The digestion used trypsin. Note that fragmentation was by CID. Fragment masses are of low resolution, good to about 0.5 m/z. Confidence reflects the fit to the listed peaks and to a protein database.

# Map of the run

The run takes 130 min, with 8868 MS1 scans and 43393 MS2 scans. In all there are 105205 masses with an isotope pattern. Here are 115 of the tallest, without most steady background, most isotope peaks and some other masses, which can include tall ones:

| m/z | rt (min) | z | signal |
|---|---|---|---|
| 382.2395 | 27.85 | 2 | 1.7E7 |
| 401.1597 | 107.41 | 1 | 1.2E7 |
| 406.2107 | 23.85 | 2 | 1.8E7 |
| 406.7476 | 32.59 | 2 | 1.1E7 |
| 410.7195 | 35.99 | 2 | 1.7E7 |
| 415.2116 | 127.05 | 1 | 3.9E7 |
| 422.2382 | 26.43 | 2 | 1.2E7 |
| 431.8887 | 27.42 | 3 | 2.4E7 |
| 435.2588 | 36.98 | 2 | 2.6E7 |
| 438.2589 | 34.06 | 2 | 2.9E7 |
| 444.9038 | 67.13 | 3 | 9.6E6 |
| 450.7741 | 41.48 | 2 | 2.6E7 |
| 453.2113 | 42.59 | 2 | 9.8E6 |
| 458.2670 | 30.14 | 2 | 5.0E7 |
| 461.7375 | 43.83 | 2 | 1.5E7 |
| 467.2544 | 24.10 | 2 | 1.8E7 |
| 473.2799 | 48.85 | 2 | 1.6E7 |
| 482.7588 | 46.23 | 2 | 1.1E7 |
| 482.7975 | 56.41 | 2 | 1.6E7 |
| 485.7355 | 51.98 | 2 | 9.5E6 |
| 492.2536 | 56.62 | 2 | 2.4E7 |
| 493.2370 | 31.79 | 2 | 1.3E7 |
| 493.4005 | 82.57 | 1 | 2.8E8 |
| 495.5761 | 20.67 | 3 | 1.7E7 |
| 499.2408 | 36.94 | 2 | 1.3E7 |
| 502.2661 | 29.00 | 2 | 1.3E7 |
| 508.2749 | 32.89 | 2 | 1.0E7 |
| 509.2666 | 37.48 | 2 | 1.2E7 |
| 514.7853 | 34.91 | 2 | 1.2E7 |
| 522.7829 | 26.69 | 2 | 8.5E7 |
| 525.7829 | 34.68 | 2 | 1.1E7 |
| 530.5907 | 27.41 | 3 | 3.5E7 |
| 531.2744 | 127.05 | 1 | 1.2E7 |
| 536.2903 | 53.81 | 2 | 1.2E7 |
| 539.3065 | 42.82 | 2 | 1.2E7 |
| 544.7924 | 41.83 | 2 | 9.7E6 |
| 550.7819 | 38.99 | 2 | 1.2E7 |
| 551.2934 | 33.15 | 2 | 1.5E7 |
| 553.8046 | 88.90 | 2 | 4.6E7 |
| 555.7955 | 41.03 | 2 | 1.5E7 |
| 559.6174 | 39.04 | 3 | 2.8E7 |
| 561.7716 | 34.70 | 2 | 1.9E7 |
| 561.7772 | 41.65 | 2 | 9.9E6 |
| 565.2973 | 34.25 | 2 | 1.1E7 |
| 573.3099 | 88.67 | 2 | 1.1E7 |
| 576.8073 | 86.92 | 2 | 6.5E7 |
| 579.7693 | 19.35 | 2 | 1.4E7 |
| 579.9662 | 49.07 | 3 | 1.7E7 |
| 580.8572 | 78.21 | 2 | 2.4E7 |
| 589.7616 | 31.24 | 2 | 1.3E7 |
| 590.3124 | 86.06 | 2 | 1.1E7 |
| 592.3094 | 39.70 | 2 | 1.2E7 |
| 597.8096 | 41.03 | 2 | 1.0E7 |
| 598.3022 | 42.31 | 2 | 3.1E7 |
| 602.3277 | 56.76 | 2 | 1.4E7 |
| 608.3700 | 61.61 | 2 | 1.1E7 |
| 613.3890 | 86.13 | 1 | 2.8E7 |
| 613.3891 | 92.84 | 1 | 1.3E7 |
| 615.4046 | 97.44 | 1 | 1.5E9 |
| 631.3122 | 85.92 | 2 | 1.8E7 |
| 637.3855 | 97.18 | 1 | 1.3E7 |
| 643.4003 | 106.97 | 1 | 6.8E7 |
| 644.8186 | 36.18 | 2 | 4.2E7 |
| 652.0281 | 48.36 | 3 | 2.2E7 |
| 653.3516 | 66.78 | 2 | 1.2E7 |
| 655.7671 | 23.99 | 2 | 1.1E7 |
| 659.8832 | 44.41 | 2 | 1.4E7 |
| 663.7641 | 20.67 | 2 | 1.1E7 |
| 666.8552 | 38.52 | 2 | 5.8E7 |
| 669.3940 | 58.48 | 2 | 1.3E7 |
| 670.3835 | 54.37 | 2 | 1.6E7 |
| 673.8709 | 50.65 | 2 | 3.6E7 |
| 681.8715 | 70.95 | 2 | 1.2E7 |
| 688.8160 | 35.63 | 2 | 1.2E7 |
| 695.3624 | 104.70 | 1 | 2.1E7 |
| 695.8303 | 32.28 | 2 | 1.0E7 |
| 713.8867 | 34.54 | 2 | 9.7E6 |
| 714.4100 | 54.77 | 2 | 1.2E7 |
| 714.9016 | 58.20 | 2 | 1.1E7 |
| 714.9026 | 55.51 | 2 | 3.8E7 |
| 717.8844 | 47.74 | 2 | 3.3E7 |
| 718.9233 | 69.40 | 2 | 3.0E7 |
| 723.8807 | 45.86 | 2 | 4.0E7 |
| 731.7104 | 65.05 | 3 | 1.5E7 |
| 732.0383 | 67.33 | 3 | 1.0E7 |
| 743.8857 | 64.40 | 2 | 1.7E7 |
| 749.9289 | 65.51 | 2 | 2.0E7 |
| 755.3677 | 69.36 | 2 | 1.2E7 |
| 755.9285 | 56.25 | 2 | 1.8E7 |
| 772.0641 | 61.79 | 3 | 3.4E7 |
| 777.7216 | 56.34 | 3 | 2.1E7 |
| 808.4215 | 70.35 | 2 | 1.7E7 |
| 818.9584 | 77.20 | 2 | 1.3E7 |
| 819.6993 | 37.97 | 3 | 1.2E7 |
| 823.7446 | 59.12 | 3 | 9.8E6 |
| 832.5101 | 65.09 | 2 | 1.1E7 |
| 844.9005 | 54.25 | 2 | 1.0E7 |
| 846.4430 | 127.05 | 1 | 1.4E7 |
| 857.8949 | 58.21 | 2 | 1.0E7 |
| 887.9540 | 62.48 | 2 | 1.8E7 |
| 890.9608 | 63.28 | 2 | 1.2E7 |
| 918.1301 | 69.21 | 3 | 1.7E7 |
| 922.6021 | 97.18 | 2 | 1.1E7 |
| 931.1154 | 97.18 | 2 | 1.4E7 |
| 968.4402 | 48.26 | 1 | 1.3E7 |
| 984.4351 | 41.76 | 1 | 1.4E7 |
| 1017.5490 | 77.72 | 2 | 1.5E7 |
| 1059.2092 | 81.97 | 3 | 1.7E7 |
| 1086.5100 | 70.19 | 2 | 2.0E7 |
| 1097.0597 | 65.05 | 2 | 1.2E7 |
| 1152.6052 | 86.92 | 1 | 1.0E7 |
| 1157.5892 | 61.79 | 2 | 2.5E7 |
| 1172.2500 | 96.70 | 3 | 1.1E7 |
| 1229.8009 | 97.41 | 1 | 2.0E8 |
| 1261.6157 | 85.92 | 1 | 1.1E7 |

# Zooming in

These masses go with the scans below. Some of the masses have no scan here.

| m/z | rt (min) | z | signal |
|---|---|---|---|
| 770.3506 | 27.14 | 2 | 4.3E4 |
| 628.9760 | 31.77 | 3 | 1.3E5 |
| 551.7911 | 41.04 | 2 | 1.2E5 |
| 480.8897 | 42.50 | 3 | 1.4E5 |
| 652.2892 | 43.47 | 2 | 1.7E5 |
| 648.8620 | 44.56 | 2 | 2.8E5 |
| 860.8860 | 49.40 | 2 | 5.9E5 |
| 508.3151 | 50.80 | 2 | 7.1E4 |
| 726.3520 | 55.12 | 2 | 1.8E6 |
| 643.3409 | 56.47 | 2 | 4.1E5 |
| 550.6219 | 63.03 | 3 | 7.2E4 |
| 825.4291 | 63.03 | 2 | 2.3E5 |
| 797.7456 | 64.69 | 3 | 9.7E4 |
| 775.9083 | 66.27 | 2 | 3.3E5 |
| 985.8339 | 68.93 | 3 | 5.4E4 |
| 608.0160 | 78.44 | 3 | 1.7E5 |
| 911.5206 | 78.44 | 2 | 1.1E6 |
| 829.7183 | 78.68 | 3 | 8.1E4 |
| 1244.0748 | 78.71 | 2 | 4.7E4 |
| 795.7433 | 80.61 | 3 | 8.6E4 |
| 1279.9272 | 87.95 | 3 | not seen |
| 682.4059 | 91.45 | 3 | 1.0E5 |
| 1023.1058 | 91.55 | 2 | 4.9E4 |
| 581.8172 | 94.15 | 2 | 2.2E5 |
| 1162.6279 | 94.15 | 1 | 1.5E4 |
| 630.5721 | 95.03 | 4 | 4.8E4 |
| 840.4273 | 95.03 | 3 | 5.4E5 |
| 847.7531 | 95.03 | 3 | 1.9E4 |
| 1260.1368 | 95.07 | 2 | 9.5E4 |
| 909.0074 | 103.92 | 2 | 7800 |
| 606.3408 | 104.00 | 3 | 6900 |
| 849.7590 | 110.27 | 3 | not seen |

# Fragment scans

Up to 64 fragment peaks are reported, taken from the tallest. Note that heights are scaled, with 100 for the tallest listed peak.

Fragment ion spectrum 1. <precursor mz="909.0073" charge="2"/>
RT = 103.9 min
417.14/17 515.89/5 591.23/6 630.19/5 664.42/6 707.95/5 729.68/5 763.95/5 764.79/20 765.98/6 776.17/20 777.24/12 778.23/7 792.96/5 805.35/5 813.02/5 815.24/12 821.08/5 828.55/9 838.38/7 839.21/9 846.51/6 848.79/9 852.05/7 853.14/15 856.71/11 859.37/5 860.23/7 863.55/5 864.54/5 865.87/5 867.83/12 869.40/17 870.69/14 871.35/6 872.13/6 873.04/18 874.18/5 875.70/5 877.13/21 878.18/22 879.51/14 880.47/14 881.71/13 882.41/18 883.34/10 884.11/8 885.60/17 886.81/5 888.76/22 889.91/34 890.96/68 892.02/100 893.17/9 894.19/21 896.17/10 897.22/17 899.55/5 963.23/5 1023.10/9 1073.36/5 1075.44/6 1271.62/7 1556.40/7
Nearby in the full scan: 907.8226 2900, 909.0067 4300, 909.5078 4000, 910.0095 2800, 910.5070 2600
Assignment: STTPEEVLAIFLVELR - near certain, 99%
Ion assignments: y3 at 417.14 | y13 2+ at 764.79 | y6 at 776.17 | y6 iso1 at 777.24 | y14 2+ at 815.24 | b8-H2O at 839.21 | y7-H2O at 871.35 | y7 at 889.91

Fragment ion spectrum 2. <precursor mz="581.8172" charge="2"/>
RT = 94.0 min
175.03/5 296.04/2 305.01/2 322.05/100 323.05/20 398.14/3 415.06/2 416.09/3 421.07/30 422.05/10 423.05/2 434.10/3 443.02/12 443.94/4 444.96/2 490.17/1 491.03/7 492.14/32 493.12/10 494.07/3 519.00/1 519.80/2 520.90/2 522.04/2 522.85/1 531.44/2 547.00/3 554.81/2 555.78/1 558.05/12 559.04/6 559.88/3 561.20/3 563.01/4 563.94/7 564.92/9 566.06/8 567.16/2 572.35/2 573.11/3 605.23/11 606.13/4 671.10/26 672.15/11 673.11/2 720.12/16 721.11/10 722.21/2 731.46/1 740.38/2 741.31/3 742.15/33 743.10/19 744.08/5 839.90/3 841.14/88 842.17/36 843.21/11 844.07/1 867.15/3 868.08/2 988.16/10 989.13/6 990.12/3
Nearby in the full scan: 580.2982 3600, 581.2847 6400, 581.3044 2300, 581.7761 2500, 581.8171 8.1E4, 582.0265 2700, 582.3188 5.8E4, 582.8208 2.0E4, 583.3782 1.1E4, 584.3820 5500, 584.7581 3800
Assignment: (-17.03)-QALFDLAVFR - near certain, 99%
Ion assignments: y1 at 175.03 | y2 at 322.05 | a4 at 415.06 | y3 at 421.07 | y3 iso1 at 422.05 | y7 2+ at 434.10 | b4 at 443.02 | b4 iso1 at 443.94 | y4 at 492.14 | y4 iso1 at 493.12 | b5 at 558.05 | y5 at 605.23 | y5 iso1 at 606.13 | b6 at 671.10 | b6 iso1 at 672.15 | y6 at 720.12 | b7 at 742.15 | b7 iso1 at 743.10 | b8 at 841.14 | b8 iso1 at 842.17

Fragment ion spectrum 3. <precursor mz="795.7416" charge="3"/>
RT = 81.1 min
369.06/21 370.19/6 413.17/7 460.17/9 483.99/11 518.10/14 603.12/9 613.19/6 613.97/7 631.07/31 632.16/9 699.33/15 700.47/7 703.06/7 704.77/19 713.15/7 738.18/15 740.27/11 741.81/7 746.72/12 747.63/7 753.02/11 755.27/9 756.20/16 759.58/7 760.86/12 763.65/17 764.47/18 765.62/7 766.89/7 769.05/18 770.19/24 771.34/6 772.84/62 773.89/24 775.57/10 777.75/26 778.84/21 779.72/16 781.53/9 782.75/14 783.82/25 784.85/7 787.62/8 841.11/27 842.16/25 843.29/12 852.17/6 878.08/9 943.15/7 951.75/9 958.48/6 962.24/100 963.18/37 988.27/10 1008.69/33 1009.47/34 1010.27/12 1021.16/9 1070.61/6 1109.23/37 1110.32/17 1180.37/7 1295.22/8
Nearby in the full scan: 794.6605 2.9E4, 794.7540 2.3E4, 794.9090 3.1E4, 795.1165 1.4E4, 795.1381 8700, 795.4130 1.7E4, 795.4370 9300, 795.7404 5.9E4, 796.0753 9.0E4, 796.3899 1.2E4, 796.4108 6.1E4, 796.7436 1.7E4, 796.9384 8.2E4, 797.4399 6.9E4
Assignment: KESPGGPWQFIGLM(+15.99)PLFDPPR - very likely, 90%
Ion assignments: y3 at 369.06 | y3 iso1 at 370.19 | y4 at 483.99 | y5-H2O at 613.19 | y5 at 631.07 | y5 iso1 at 632.16 | b13 2+ at 699.33 | b14-H2O 2+ at 763.65 | b14 2+ at 772.84 | y7 at 841.11 | b16 2+ at 878.08 | b17 2+ at 951.75 | y8 at 988.27 | b18 2+ at 1009.47 | y18 2+ at 1021.16

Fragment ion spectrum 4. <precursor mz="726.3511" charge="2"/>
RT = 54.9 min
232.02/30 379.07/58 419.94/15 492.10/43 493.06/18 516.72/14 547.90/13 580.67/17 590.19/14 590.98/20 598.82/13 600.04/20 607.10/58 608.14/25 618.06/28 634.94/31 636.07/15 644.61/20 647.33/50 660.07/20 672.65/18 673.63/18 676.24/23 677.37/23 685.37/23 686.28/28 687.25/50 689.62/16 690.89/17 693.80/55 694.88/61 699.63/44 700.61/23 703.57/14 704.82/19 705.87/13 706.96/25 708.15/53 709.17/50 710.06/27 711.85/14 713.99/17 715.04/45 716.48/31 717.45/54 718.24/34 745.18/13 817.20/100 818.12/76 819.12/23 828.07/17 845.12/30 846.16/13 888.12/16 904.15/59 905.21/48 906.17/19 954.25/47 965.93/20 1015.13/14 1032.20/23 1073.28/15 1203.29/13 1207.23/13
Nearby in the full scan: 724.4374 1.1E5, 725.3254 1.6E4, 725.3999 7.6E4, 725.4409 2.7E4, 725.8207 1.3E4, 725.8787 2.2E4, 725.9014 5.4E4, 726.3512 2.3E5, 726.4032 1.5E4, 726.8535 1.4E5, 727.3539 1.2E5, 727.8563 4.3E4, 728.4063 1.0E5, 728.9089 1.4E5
Assignment: TGNM(+15.99)QSPIDLFGR - near certain, 99%
Ion assignments: y2 at 232.02 | y3 at 379.07 | b4 at 419.94 | y4 at 492.10 | y4 iso1 at 493.06 | y9 2+ at 516.72 | b5 at 547.90 | y10 2+ or y5-NH3 at 590.19 | y5 at 607.10 | y5 iso1 at 608.14 | b6-NH3 at 618.06 | b6 at 634.94 | b6 iso1 at 636.07 | y11 2+ at 647.33 | b7-H2O at 713.99 | prec-H2O 2+ at 717.45 | y7 at 817.20 | b8-NH3 at 828.07 | b8 at 845.12 | b8 iso1 at 846.16 | y8 at 904.15 | y9 at 1032.20 | b10 at 1073.28 | b11-NH3 at 1203.29

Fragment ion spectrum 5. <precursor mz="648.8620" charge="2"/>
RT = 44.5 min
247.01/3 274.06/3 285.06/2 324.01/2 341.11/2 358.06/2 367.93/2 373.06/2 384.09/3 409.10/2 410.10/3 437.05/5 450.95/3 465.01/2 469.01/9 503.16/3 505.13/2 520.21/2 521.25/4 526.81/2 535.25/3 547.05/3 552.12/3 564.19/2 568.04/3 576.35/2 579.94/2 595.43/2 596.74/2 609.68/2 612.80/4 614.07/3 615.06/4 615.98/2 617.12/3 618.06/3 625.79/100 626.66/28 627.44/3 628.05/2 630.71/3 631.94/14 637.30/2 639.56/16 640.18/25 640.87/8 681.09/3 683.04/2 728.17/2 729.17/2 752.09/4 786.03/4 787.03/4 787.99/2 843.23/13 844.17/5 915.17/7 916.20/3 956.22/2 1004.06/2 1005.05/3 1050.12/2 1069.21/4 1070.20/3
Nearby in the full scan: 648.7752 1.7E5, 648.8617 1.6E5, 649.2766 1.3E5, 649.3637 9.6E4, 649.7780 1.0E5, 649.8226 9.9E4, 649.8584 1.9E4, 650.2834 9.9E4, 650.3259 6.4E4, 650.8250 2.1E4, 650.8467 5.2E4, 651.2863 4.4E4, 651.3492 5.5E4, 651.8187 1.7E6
Assignment: QVLIDLQENPK - near certain, 98%
Ion assignments: b3-NH3 at 324.01 | y3 at 358.06 | b4-NH3 at 437.05 | y4-H2O at 469.01 | b5-NH3 at 552.12 | y5 at 615.06 | prec-H2O 2+ at 639.56 | y6 at 728.17 | y7 at 843.23 | y7 iso1 at 844.17

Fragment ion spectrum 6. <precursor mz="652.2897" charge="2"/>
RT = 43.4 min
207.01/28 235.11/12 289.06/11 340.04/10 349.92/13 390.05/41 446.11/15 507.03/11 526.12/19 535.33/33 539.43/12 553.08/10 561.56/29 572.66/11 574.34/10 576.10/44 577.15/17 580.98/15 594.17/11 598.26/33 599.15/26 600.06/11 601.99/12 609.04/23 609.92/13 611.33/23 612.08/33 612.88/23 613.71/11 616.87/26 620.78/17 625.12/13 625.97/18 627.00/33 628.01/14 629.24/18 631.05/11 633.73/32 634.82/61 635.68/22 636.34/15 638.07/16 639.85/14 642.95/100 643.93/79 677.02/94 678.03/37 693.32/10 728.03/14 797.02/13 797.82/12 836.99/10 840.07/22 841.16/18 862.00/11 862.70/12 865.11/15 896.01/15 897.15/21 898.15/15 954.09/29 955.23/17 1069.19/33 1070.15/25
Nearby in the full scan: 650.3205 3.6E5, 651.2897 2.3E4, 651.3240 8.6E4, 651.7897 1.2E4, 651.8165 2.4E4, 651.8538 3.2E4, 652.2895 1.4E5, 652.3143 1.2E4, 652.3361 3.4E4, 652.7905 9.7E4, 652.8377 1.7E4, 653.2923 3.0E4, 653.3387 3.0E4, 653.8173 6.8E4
Assignment: SFDGGYTWTNR - near certain, 99%
Ion assignments: a2 at 207.01 | y2 at 289.06 | b3 at 349.92 | y3 at 390.05 | y9 2+ at 535.33 | y4 at 576.10 | y4 iso1 at 577.15 | b6-H2O or y10 2+ at 609.04 | b6 at 627.00 | b6 iso1 at 628.01 | prec-H2O 2+ at 642.95 | y5 at 677.02 | y5 iso1 at 678.03 | b7 at 728.03 | y6 at 840.07 | y7 at 897.15 | y7 iso1 at 898.15 | y8 at 954.09 | y8 iso1 at 955.23 | y9 at 1069.19 | y9 iso1 at 1070.15

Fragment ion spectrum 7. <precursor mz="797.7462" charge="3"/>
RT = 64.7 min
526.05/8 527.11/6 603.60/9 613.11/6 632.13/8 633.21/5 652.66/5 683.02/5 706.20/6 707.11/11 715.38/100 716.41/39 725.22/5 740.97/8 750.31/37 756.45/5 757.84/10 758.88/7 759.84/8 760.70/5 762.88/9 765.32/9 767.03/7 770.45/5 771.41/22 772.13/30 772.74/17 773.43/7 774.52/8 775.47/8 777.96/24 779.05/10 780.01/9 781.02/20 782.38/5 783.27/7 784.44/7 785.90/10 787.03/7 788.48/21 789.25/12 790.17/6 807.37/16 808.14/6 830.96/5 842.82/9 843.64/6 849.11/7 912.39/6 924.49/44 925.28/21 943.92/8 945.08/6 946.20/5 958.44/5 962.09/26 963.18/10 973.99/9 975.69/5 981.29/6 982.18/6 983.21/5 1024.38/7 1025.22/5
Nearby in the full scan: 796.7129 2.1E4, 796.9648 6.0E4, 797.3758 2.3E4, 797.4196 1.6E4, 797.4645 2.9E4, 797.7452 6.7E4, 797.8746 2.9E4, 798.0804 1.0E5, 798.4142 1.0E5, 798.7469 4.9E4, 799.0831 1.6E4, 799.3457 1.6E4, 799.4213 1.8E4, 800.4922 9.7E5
Assignment: DDLTVYAAIPKPPSADYVNVSR - very likely, 85%
Ion assignments: b6 at 707.11 | y13 2+ at 715.38 | y14 2+ at 772.13 | b7 at 777.96 | b7 iso1 at 779.05 | y15 2+ at 807.37 | y16 2+ at 842.82 | b8 at 849.11 | y17 2+ at 924.49 | b9 at 962.09 | b9 iso1 at 963.18 | y18 2+ at 973.99

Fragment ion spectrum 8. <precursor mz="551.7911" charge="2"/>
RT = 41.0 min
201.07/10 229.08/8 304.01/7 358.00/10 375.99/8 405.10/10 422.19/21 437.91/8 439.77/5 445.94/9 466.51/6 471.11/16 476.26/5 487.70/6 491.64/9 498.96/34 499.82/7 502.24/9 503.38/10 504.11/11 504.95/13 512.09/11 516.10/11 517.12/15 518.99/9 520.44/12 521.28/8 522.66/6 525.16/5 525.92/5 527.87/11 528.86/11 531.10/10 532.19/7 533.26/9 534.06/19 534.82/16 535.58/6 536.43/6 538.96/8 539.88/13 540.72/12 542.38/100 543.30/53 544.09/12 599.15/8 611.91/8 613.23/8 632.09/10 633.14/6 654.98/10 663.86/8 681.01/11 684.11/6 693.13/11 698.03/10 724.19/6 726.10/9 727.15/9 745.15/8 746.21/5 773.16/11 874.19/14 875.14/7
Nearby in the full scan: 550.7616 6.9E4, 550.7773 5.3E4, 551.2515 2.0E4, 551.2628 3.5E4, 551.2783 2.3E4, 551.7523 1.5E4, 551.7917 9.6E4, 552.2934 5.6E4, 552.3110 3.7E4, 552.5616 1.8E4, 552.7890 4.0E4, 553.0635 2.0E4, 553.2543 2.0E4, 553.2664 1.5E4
Assignment: DIELQVTER - very likely, 95%
Ion assignments: a2 at 201.07 | b2 at 229.08 | y2 at 304.01 | b3 at 358.00 | y3 at 405.10 | b4 at 471.11 | y4 at 504.11 | prec-H2O 2+ at 542.38 | b5 at 599.15 | y5 at 632.09 | y6 at 745.15 | y7 at 874.19 | y7 iso1 at 875.14

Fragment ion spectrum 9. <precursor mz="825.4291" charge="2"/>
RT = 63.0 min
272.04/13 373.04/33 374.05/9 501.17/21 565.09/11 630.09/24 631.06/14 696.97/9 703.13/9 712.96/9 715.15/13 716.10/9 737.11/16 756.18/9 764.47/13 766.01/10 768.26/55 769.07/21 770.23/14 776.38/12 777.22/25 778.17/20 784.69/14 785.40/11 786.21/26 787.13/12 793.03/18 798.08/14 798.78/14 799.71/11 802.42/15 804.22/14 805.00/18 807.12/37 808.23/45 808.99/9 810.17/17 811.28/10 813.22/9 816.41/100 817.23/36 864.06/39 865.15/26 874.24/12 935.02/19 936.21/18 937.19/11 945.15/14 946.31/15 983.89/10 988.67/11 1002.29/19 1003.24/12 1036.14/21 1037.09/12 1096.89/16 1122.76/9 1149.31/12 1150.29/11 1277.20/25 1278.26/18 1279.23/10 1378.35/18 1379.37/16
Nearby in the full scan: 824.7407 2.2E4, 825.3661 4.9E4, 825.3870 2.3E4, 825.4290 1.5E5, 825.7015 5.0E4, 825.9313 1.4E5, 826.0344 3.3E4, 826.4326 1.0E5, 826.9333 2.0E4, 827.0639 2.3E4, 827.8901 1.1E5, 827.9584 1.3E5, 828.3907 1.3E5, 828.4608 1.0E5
Assignment: SASIAALTASFEQTPR - near certain, 99%
Ion assignments: y2 at 272.04 | y3 at 373.04 | y3 iso1 at 374.05 | y4 or b6 at 501.17 | y5 at 630.09 | b8 at 715.15 | b9-H2O at 768.26 | b9-H2O iso1 at 769.07 | y6 at 777.22 | b9 at 786.21 | b9 iso1 at 787.13 | prec-H2O 2+ at 816.41 | y7 at 864.06 | y7 iso1 at 865.15 | b11-H2O at 1002.29 | b11-H2O iso1 at 1003.24 | y9 at 1036.14 | y9 iso1 at 1037.09 | y10 or b12 at 1149.31 | b14 at 1378.35 | b14 iso1 at 1379.37

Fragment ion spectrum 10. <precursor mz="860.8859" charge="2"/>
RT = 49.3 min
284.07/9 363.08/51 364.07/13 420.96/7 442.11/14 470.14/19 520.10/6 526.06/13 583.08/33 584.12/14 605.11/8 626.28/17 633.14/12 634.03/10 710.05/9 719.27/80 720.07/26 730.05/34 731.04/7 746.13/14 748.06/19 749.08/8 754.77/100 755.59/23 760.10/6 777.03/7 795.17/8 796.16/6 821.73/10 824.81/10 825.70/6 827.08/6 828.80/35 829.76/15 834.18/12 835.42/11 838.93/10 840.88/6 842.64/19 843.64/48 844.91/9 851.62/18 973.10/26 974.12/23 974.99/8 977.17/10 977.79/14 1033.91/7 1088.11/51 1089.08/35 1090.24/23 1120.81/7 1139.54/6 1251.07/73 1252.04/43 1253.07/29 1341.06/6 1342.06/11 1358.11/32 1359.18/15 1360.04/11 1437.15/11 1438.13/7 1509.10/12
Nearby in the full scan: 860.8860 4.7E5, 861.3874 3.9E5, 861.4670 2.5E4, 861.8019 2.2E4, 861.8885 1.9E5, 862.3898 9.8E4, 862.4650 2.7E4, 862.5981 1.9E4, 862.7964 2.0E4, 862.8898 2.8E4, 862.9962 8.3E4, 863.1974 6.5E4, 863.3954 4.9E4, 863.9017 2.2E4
Assignment: LVAWYDNEM(+15.99)GYSTR - near certain, 99%
Ion assignments: b3 at 284.07 | y3 at 363.08 | y3 iso1 at 364.07 | y7-H2O 2+ at 420.96 | a4 at 442.11 | b4 at 470.14 | y4 at 526.06 | y5 at 583.08 | y5 iso1 at 584.12 | a5 at 605.11 | y10 2+ at 626.28 | b5 at 633.14 | y11-H2O 2+ at 710.05 | y11 2+ at 719.27 | y6 at 730.05 | y6 iso1 at 731.04 | b6 at 748.06 | b6 iso1 at 749.08 | y12 2+ at 754.77 | y13-H2O 2+ at 795.17 | a7 at 834.18 | y7-H2O at 840.88 | prec-H2O 2+ at 851.62 | y8 at 973.10 | y9 at 1088.11 | y9 iso1 at 1089.08 | y10 at 1251.07 | y10 iso1 at 1252.04 | b11 at 1358.11 | b11 iso1 at 1359.18 | y11 at 1437.15 | y11 iso1 at 1438.13

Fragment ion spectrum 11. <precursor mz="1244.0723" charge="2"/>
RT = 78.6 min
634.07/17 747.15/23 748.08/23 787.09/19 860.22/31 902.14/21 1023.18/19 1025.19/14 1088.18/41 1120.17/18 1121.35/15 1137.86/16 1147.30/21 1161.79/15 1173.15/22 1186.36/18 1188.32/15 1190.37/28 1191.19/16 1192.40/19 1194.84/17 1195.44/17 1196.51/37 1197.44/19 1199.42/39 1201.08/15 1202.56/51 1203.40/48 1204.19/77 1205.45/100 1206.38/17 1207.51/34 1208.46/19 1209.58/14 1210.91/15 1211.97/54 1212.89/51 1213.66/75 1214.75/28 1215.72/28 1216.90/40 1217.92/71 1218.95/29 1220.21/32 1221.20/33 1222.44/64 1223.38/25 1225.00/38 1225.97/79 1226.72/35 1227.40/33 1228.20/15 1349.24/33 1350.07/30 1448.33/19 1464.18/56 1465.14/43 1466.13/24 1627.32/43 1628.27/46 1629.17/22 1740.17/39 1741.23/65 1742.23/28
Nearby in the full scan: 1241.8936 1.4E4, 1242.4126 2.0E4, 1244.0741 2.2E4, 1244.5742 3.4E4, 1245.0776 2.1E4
Assignment: YLDELILYDNM(+15.99)WDDGNSLGPK - very likely, 90%
Ion assignments: b5 at 634.07 | b6 at 747.15 | y8 at 787.09 | b7 at 860.22 | y9 at 902.14 | b8 at 1023.18 | y10 at 1088.18 | b9-H2O at 1120.17 | b9-H2O iso1 at 1121.35 | y12 at 1349.24 | y12 iso1 at 1350.07 | y13 at 1464.18 | y13 iso1 at 1465.14 | y14 at 1627.32 | y14 iso1 at 1628.27

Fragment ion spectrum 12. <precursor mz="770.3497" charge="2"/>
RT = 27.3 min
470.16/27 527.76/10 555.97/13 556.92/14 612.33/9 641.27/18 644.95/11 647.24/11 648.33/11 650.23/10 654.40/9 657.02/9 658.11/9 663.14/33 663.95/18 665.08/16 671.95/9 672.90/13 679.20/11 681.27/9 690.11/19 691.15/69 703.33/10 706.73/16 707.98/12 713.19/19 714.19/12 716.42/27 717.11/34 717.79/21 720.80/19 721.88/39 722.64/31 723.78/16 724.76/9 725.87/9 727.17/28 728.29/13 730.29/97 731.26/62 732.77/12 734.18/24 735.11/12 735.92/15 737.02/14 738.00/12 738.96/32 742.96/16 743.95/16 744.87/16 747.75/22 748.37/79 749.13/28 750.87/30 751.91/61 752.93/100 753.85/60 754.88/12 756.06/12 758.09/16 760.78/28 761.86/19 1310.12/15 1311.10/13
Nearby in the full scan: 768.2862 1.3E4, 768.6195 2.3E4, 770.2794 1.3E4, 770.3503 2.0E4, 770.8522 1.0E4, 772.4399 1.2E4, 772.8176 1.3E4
Assignment: TKPDEAAGNTSSTGGF - toss-up, 60%
Ion assignments: b7 at 713.19

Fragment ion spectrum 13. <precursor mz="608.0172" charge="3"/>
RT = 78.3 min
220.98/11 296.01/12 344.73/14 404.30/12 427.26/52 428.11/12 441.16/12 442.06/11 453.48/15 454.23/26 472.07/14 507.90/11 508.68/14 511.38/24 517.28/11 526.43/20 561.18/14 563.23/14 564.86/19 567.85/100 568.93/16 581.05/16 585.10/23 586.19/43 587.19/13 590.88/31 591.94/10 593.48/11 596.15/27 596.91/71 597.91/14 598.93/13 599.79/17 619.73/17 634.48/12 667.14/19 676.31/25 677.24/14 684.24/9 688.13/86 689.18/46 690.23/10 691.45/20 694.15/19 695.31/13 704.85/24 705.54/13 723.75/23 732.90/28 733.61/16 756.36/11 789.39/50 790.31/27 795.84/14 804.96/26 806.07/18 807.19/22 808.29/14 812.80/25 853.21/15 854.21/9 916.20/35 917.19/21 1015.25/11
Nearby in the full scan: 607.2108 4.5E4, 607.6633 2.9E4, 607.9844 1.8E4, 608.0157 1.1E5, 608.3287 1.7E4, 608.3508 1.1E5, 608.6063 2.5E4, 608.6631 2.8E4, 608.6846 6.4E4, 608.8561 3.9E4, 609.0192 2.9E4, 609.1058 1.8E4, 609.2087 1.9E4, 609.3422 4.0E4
Assignment: NVNLPGVIVDLPTLTEK - near certain, 99%
Ion assignments: b8 2+ at 404.30 | b9 2+ at 453.48 | y4-H2O at 472.07 | y10 2+ at 564.86 | b11 2+ at 567.85 | b13 2+ at 667.14 | y6 at 688.13 | y6 iso1 at 689.18 | y13 2+ at 691.45 | b7 at 694.15 | y15 2+ at 804.96 | b8 at 807.19 | b8 iso1 at 808.29 | y8 at 916.20 | y8 iso1 at 917.19 | y9 at 1015.25

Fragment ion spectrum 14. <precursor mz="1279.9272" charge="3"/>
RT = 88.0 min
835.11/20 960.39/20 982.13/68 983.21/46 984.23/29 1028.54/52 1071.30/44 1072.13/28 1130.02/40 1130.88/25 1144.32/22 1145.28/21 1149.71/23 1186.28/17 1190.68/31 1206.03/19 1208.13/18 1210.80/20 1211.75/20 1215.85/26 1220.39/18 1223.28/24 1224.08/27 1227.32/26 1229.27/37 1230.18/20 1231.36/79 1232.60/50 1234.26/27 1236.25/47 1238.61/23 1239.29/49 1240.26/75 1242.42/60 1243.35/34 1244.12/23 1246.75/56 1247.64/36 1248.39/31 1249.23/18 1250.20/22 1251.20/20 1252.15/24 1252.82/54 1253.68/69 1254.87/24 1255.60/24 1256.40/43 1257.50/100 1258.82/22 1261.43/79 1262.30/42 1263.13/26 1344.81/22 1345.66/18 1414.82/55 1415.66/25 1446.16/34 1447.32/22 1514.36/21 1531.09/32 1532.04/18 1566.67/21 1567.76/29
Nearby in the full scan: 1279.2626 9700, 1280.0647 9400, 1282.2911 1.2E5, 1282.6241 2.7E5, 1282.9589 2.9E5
Assignment: no confident match

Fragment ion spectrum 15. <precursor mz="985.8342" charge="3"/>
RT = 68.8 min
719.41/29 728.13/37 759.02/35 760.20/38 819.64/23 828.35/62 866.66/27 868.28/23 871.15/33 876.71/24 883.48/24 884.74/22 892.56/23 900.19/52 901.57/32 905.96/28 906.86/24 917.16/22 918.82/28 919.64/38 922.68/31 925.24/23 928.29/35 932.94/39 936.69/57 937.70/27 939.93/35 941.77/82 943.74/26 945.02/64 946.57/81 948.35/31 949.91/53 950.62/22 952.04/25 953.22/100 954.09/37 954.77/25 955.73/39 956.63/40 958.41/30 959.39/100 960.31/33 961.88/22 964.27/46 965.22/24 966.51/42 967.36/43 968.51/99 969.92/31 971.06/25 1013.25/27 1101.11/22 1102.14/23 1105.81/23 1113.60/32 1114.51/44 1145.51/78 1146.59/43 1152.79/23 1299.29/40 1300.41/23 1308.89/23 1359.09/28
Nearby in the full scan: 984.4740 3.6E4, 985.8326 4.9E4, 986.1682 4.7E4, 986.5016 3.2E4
Assignment: no peptide assigned

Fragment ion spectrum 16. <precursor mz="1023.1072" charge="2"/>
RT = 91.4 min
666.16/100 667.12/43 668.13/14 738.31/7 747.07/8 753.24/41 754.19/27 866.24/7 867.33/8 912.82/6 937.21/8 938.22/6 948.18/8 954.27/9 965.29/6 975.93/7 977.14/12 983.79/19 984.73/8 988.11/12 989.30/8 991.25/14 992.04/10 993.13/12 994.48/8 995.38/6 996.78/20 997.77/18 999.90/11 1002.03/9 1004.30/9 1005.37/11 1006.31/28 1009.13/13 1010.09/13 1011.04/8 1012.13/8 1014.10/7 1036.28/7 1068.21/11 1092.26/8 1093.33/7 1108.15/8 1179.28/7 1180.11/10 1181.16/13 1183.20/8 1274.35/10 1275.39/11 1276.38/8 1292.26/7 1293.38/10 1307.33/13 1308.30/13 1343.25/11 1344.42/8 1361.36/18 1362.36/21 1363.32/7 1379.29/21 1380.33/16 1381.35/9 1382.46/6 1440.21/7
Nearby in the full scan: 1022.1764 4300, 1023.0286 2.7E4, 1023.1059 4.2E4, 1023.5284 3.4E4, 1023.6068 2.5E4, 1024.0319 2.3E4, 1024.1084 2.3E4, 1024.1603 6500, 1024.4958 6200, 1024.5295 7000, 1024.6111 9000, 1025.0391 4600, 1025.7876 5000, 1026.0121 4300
Assignment: VPIAILGAELDSISPPALLR - very likely, 90%
Ion assignments: y6 at 666.16 | y6 iso1 at 667.12 | y7 at 753.24 | y8 at 866.24 | b10 at 977.14 | y10 at 1068.21 | b11 at 1092.26 | b12 at 1179.28 | b13-H2O at 1274.35 | y12-NH3 at 1293.38 | b14-H2O at 1361.36 | b14 at 1379.29 | b14 iso1 at 1380.33

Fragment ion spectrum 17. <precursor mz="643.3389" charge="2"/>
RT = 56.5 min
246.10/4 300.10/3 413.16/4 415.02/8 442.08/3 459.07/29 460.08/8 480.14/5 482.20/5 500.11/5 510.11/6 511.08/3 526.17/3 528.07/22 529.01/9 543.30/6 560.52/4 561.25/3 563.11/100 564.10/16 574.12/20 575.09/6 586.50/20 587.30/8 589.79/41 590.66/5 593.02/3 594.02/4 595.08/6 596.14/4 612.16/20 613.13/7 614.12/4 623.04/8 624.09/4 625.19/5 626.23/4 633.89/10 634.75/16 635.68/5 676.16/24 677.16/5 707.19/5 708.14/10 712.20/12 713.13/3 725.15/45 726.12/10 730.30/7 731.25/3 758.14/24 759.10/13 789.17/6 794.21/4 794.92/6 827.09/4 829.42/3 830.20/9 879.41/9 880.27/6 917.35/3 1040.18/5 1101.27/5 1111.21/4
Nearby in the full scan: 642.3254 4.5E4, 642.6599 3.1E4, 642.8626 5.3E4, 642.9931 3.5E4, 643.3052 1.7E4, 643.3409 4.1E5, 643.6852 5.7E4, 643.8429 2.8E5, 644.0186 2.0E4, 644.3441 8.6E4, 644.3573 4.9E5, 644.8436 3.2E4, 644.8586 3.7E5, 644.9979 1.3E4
Assignment: ALDDLIADNVAR - near certain, 99%
Ion assignments: y2 at 246.10 | b3 at 300.10 | b4 at 415.02 | y4-NH3 at 442.08 | y4 at 459.07 | y4 iso1 at 460.08 | a5 at 500.11 | b5-H2O at 510.11 | b5 at 528.07 | b5 iso1 at 529.01 | y5 at 574.12 | y5 iso1 at 575.09 | b7 at 712.20 | b7 iso1 at 713.13 | y7 at 758.14 | y7 iso1 at 759.10

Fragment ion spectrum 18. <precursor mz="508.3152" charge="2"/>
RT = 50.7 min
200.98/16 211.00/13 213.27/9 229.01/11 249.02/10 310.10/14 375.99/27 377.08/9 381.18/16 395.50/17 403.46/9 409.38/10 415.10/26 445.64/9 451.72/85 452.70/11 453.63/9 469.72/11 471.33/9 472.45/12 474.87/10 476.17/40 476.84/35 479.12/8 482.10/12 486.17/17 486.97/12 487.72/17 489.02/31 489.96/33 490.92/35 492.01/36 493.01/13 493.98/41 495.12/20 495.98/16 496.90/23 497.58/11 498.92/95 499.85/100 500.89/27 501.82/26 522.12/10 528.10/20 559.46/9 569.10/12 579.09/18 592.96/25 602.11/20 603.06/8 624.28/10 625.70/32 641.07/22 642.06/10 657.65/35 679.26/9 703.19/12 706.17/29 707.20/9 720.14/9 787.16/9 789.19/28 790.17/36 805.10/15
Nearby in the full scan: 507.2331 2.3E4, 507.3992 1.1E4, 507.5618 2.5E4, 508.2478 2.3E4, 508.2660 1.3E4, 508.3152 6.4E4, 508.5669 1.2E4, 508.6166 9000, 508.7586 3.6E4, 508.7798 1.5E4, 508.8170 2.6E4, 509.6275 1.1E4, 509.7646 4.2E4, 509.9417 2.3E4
Assignment: LPVLVLSM(+15.99)K - near certain, 99%
Ion assignments: b2 at 211.00 | b3 at 310.10 | y8 2+ at 451.72 | y4 at 493.98 | prec-H2O 2+ at 498.92 | b5 at 522.12 | y5 at 592.96 | y6 at 706.17 | y6 iso1 at 707.20 | y7 at 805.10

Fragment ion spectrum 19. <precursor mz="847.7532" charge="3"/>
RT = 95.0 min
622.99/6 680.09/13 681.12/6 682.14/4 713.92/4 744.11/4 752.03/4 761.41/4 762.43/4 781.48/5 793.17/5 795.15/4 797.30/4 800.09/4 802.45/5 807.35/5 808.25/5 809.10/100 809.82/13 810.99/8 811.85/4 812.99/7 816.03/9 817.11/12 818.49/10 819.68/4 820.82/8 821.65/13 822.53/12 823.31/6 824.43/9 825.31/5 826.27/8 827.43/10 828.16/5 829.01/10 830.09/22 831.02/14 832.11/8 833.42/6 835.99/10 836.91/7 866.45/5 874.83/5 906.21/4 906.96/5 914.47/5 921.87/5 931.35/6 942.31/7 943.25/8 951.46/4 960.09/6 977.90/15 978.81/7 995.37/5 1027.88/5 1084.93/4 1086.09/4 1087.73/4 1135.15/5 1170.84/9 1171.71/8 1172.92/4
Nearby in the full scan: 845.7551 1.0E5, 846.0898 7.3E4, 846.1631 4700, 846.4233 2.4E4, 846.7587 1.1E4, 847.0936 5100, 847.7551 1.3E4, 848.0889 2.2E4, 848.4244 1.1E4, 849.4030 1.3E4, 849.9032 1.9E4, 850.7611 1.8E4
Assignment: AEATDVANAVLDGSDAILLGAETFR with a sodium ion in place of a proton (+21.982 Da); the site is not settled - toss-up, 40%
Ion assignments: y6 at 680.09 | y6 iso1 at 681.12 | b17-H2O 2+ at 809.10 | b17 2+ at 818.49 | y19 2+ at 977.90 | y23 2+ at 1170.84

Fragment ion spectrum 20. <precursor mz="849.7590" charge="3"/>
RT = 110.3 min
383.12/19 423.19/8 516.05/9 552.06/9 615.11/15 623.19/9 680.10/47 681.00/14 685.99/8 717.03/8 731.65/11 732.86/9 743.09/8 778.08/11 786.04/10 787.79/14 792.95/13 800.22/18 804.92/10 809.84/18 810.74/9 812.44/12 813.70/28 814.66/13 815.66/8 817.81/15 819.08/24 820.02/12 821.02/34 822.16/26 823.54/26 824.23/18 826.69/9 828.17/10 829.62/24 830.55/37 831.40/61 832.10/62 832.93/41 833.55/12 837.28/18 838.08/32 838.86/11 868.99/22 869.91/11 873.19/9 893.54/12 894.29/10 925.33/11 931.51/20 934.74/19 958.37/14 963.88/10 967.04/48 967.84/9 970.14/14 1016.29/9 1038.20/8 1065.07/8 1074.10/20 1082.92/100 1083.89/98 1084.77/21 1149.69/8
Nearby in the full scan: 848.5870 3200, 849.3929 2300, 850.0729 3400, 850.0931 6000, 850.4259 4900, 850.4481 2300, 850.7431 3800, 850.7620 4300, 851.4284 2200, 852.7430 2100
Assignment: (+27.99)-AEATDVANAVLDGSDAILLGAETFR - very likely, 85%
Ion assignments: b4-H2O at 383.12 | y3 at 423.19 | b5 at 516.05 | y4 at 552.06 | b6 at 615.11 | y5 at 623.19 | y6 at 680.10 | y6 iso1 at 681.00 | b7 at 685.99 | b8 at 800.22 | b17-H2O 2+ at 812.44 | b17 2+ at 821.02 | b18-H2O 2+ at 868.99 | y18 2+ at 931.51 | y19 2+ at 967.04 | y21-H2O 2+ at 1065.07 | y21 2+ at 1074.10

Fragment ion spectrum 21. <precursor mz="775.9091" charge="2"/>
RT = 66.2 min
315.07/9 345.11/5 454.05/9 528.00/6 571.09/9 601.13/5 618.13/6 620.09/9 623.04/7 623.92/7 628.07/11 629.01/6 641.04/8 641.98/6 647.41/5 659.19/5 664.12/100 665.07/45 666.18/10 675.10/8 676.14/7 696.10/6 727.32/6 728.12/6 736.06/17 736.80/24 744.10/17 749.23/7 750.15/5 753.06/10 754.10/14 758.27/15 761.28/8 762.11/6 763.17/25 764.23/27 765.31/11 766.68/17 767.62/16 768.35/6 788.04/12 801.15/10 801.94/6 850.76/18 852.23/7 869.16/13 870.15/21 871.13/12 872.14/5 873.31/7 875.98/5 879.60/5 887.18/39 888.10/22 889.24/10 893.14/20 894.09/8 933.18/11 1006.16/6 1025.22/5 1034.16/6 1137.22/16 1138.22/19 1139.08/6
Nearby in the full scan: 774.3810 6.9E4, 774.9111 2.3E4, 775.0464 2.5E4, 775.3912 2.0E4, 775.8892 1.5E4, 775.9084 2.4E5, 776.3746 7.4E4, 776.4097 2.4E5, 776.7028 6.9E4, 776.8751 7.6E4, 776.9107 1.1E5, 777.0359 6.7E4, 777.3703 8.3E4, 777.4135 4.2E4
Assignment: SNLVGM(+15.99)GIVPLC(+57.02)FK - toss-up, 55%
Ion assignments: b3 at 315.07 | y3 or b5-NH3 at 454.05 | b6-NH3 at 601.13 | b6 at 618.13 | y5 at 664.12 | y5 iso1 at 665.07 | y6 at 763.17 | prec-H2O 2+ at 766.68 | b8 at 788.04 | b9-H2O at 869.16 | b9-NH3 at 870.15 | b9-NH3 iso1 at 871.13 | b9 at 887.18 | b9 iso1 at 888.10 | y8 at 933.18 | y10 at 1137.22

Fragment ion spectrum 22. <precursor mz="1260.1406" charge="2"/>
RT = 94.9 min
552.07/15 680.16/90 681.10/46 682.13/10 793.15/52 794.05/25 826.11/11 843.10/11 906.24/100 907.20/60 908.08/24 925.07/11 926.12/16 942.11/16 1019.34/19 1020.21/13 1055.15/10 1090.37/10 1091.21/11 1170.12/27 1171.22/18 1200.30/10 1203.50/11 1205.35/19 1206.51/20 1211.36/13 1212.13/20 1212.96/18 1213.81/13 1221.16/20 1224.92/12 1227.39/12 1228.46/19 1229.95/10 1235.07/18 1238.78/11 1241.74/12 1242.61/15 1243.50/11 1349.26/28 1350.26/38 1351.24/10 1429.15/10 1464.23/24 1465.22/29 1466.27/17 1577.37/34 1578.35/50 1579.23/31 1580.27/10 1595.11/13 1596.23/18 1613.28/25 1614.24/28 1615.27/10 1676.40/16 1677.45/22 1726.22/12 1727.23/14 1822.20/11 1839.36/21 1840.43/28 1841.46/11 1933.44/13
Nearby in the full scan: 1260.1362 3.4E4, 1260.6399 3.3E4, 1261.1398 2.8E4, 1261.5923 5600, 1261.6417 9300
Assignment: AEATDVANAVLDGSDAILLGAETFR - near certain, 99%
Ion assignments: y4 at 552.07 | y6 at 680.16 | y6 iso1 at 681.10 | y7 at 793.15 | y7 iso1 at 794.05 | b9-NH3 at 826.11 | b9 at 843.10 | y8 at 906.24 | y8 iso1 at 907.20 | b10-NH3 at 925.07 | b10 at 942.11 | y9 at 1019.34 | y9 iso1 at 1020.21 | b11 at 1055.15 | y10 at 1090.37 | b12 at 1170.12 | b12 iso1 at 1171.22 | y11 at 1205.35 | b13 at 1227.39 | y13 at 1349.26 | y15 at 1577.37 | y16 at 1676.40

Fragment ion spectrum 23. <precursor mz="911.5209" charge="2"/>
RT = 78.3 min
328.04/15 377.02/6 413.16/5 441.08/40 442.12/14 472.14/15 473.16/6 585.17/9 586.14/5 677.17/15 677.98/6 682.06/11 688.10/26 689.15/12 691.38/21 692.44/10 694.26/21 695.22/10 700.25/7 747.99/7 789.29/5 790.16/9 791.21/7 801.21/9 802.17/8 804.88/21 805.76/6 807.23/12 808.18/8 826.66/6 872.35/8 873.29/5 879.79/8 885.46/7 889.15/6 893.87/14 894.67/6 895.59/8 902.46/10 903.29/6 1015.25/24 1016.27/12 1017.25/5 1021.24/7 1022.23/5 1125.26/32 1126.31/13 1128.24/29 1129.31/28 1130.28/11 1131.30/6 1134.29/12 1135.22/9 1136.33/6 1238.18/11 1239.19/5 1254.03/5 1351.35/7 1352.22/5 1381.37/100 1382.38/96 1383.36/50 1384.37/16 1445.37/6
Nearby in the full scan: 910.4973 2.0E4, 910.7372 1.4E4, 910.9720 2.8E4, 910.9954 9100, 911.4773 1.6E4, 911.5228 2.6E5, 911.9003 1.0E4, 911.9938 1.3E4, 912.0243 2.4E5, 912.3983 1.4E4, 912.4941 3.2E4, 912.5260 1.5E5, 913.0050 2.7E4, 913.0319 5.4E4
Same neutral mass as scan 13, at another charge and at about the same time. Recurring here: scan 13's b7, b8, y6, y9, y13 2+ and y15 2+.
Assignment: NVNLPGVIVDLPTLTEK - near certain, 99%
Ion assignments: b3 at 328.04 | y3 at 377.02 | a4 at 413.16 | b4 at 441.08 | b4 iso1 at 442.12 | y4-H2O at 472.14 | y4-H2O iso1 at 473.16 | b7-NH3 at 677.17 | b7-NH3 iso1 at 677.98 | y6 at 688.10 | y6 iso1 at 689.15 | y13 2+ at 691.38 | b7 at 694.26 | b7 iso1 at 695.22 | b8-H2O at 789.29 | b8-NH3 at 790.16 | y7 at 801.21 | y15 2+ at 804.88 | b8 at 807.23 | b9-NH3 at 889.15 | prec-H2O 2+ at 902.46 | y9 at 1015.25 | y9 iso1 at 1016.27 | b10 at 1021.24 | b10 iso1 at 1022.23 | y10 at 1128.24 | b11 at 1134.29 | b11 iso1 at 1135.22 | y13 at 1381.37 | y13 iso1 at 1382.38

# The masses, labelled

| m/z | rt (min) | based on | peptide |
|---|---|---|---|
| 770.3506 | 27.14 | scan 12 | TKPDEAAGNTSSTGGF (uncertain) |
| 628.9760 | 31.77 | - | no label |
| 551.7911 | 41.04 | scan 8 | DIELQVTER |
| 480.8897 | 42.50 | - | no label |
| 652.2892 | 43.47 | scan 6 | SFDGGYTWTNR |
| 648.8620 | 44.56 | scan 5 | QVLIDLQENPK |
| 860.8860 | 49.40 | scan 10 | LVAWYDNEM(+15.99)GYSTR |
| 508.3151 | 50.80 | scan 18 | LPVLVLSM(+15.99)K |
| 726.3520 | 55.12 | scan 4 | TGNM(+15.99)QSPIDLFGR |
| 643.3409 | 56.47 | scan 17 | ALDDLIADNVAR |
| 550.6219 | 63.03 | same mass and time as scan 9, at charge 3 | SASIAALTASFEQTPR |
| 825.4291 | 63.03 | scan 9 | SASIAALTASFEQTPR |
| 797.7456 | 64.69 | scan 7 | DDLTVYAAIPKPPSADYVNVSR |
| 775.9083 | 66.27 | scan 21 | SNLVGM(+15.99)GIVPLC(+57.02)FK (uncertain) |
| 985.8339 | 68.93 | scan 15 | no label |
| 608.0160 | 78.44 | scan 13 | NVNLPGVIVDLPTLTEK |
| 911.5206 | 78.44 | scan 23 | NVNLPGVIVDLPTLTEK |
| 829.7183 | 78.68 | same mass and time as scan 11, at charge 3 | YLDELILYDNM(+15.99)WDDGNSLGPK |
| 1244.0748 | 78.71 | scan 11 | YLDELILYDNM(+15.99)WDDGNSLGPK |
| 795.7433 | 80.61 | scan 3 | KESPGGPWQFIGLM(+15.99)PLFDPPR |
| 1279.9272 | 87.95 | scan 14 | no label |
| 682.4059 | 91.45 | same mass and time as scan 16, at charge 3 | VPIAILGAELDSISPPALLR |
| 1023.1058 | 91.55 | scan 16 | VPIAILGAELDSISPPALLR |
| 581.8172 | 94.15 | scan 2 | (-17.03)-QALFDLAVFR |
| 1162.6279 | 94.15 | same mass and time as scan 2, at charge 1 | (-17.03)-QALFDLAVFR |
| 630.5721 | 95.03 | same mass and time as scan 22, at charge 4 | AEATDVANAVLDGSDAILLGAETFR |
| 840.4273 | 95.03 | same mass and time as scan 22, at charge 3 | AEATDVANAVLDGSDAILLGAETFR |
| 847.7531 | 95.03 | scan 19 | AEATDVANAVLDGSDAILLGAETFR + a sodium ion in place of a proton (+21.982 Da) (site open) (only a guess) |
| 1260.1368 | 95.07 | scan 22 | AEATDVANAVLDGSDAILLGAETFR |
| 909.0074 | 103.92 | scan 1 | STTPEEVLAIFLVELR |
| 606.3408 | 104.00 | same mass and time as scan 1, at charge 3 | STTPEEVLAIFLVELR |
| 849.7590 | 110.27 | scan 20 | (+27.99)-AEATDVANAVLDGSDAILLGAETFR |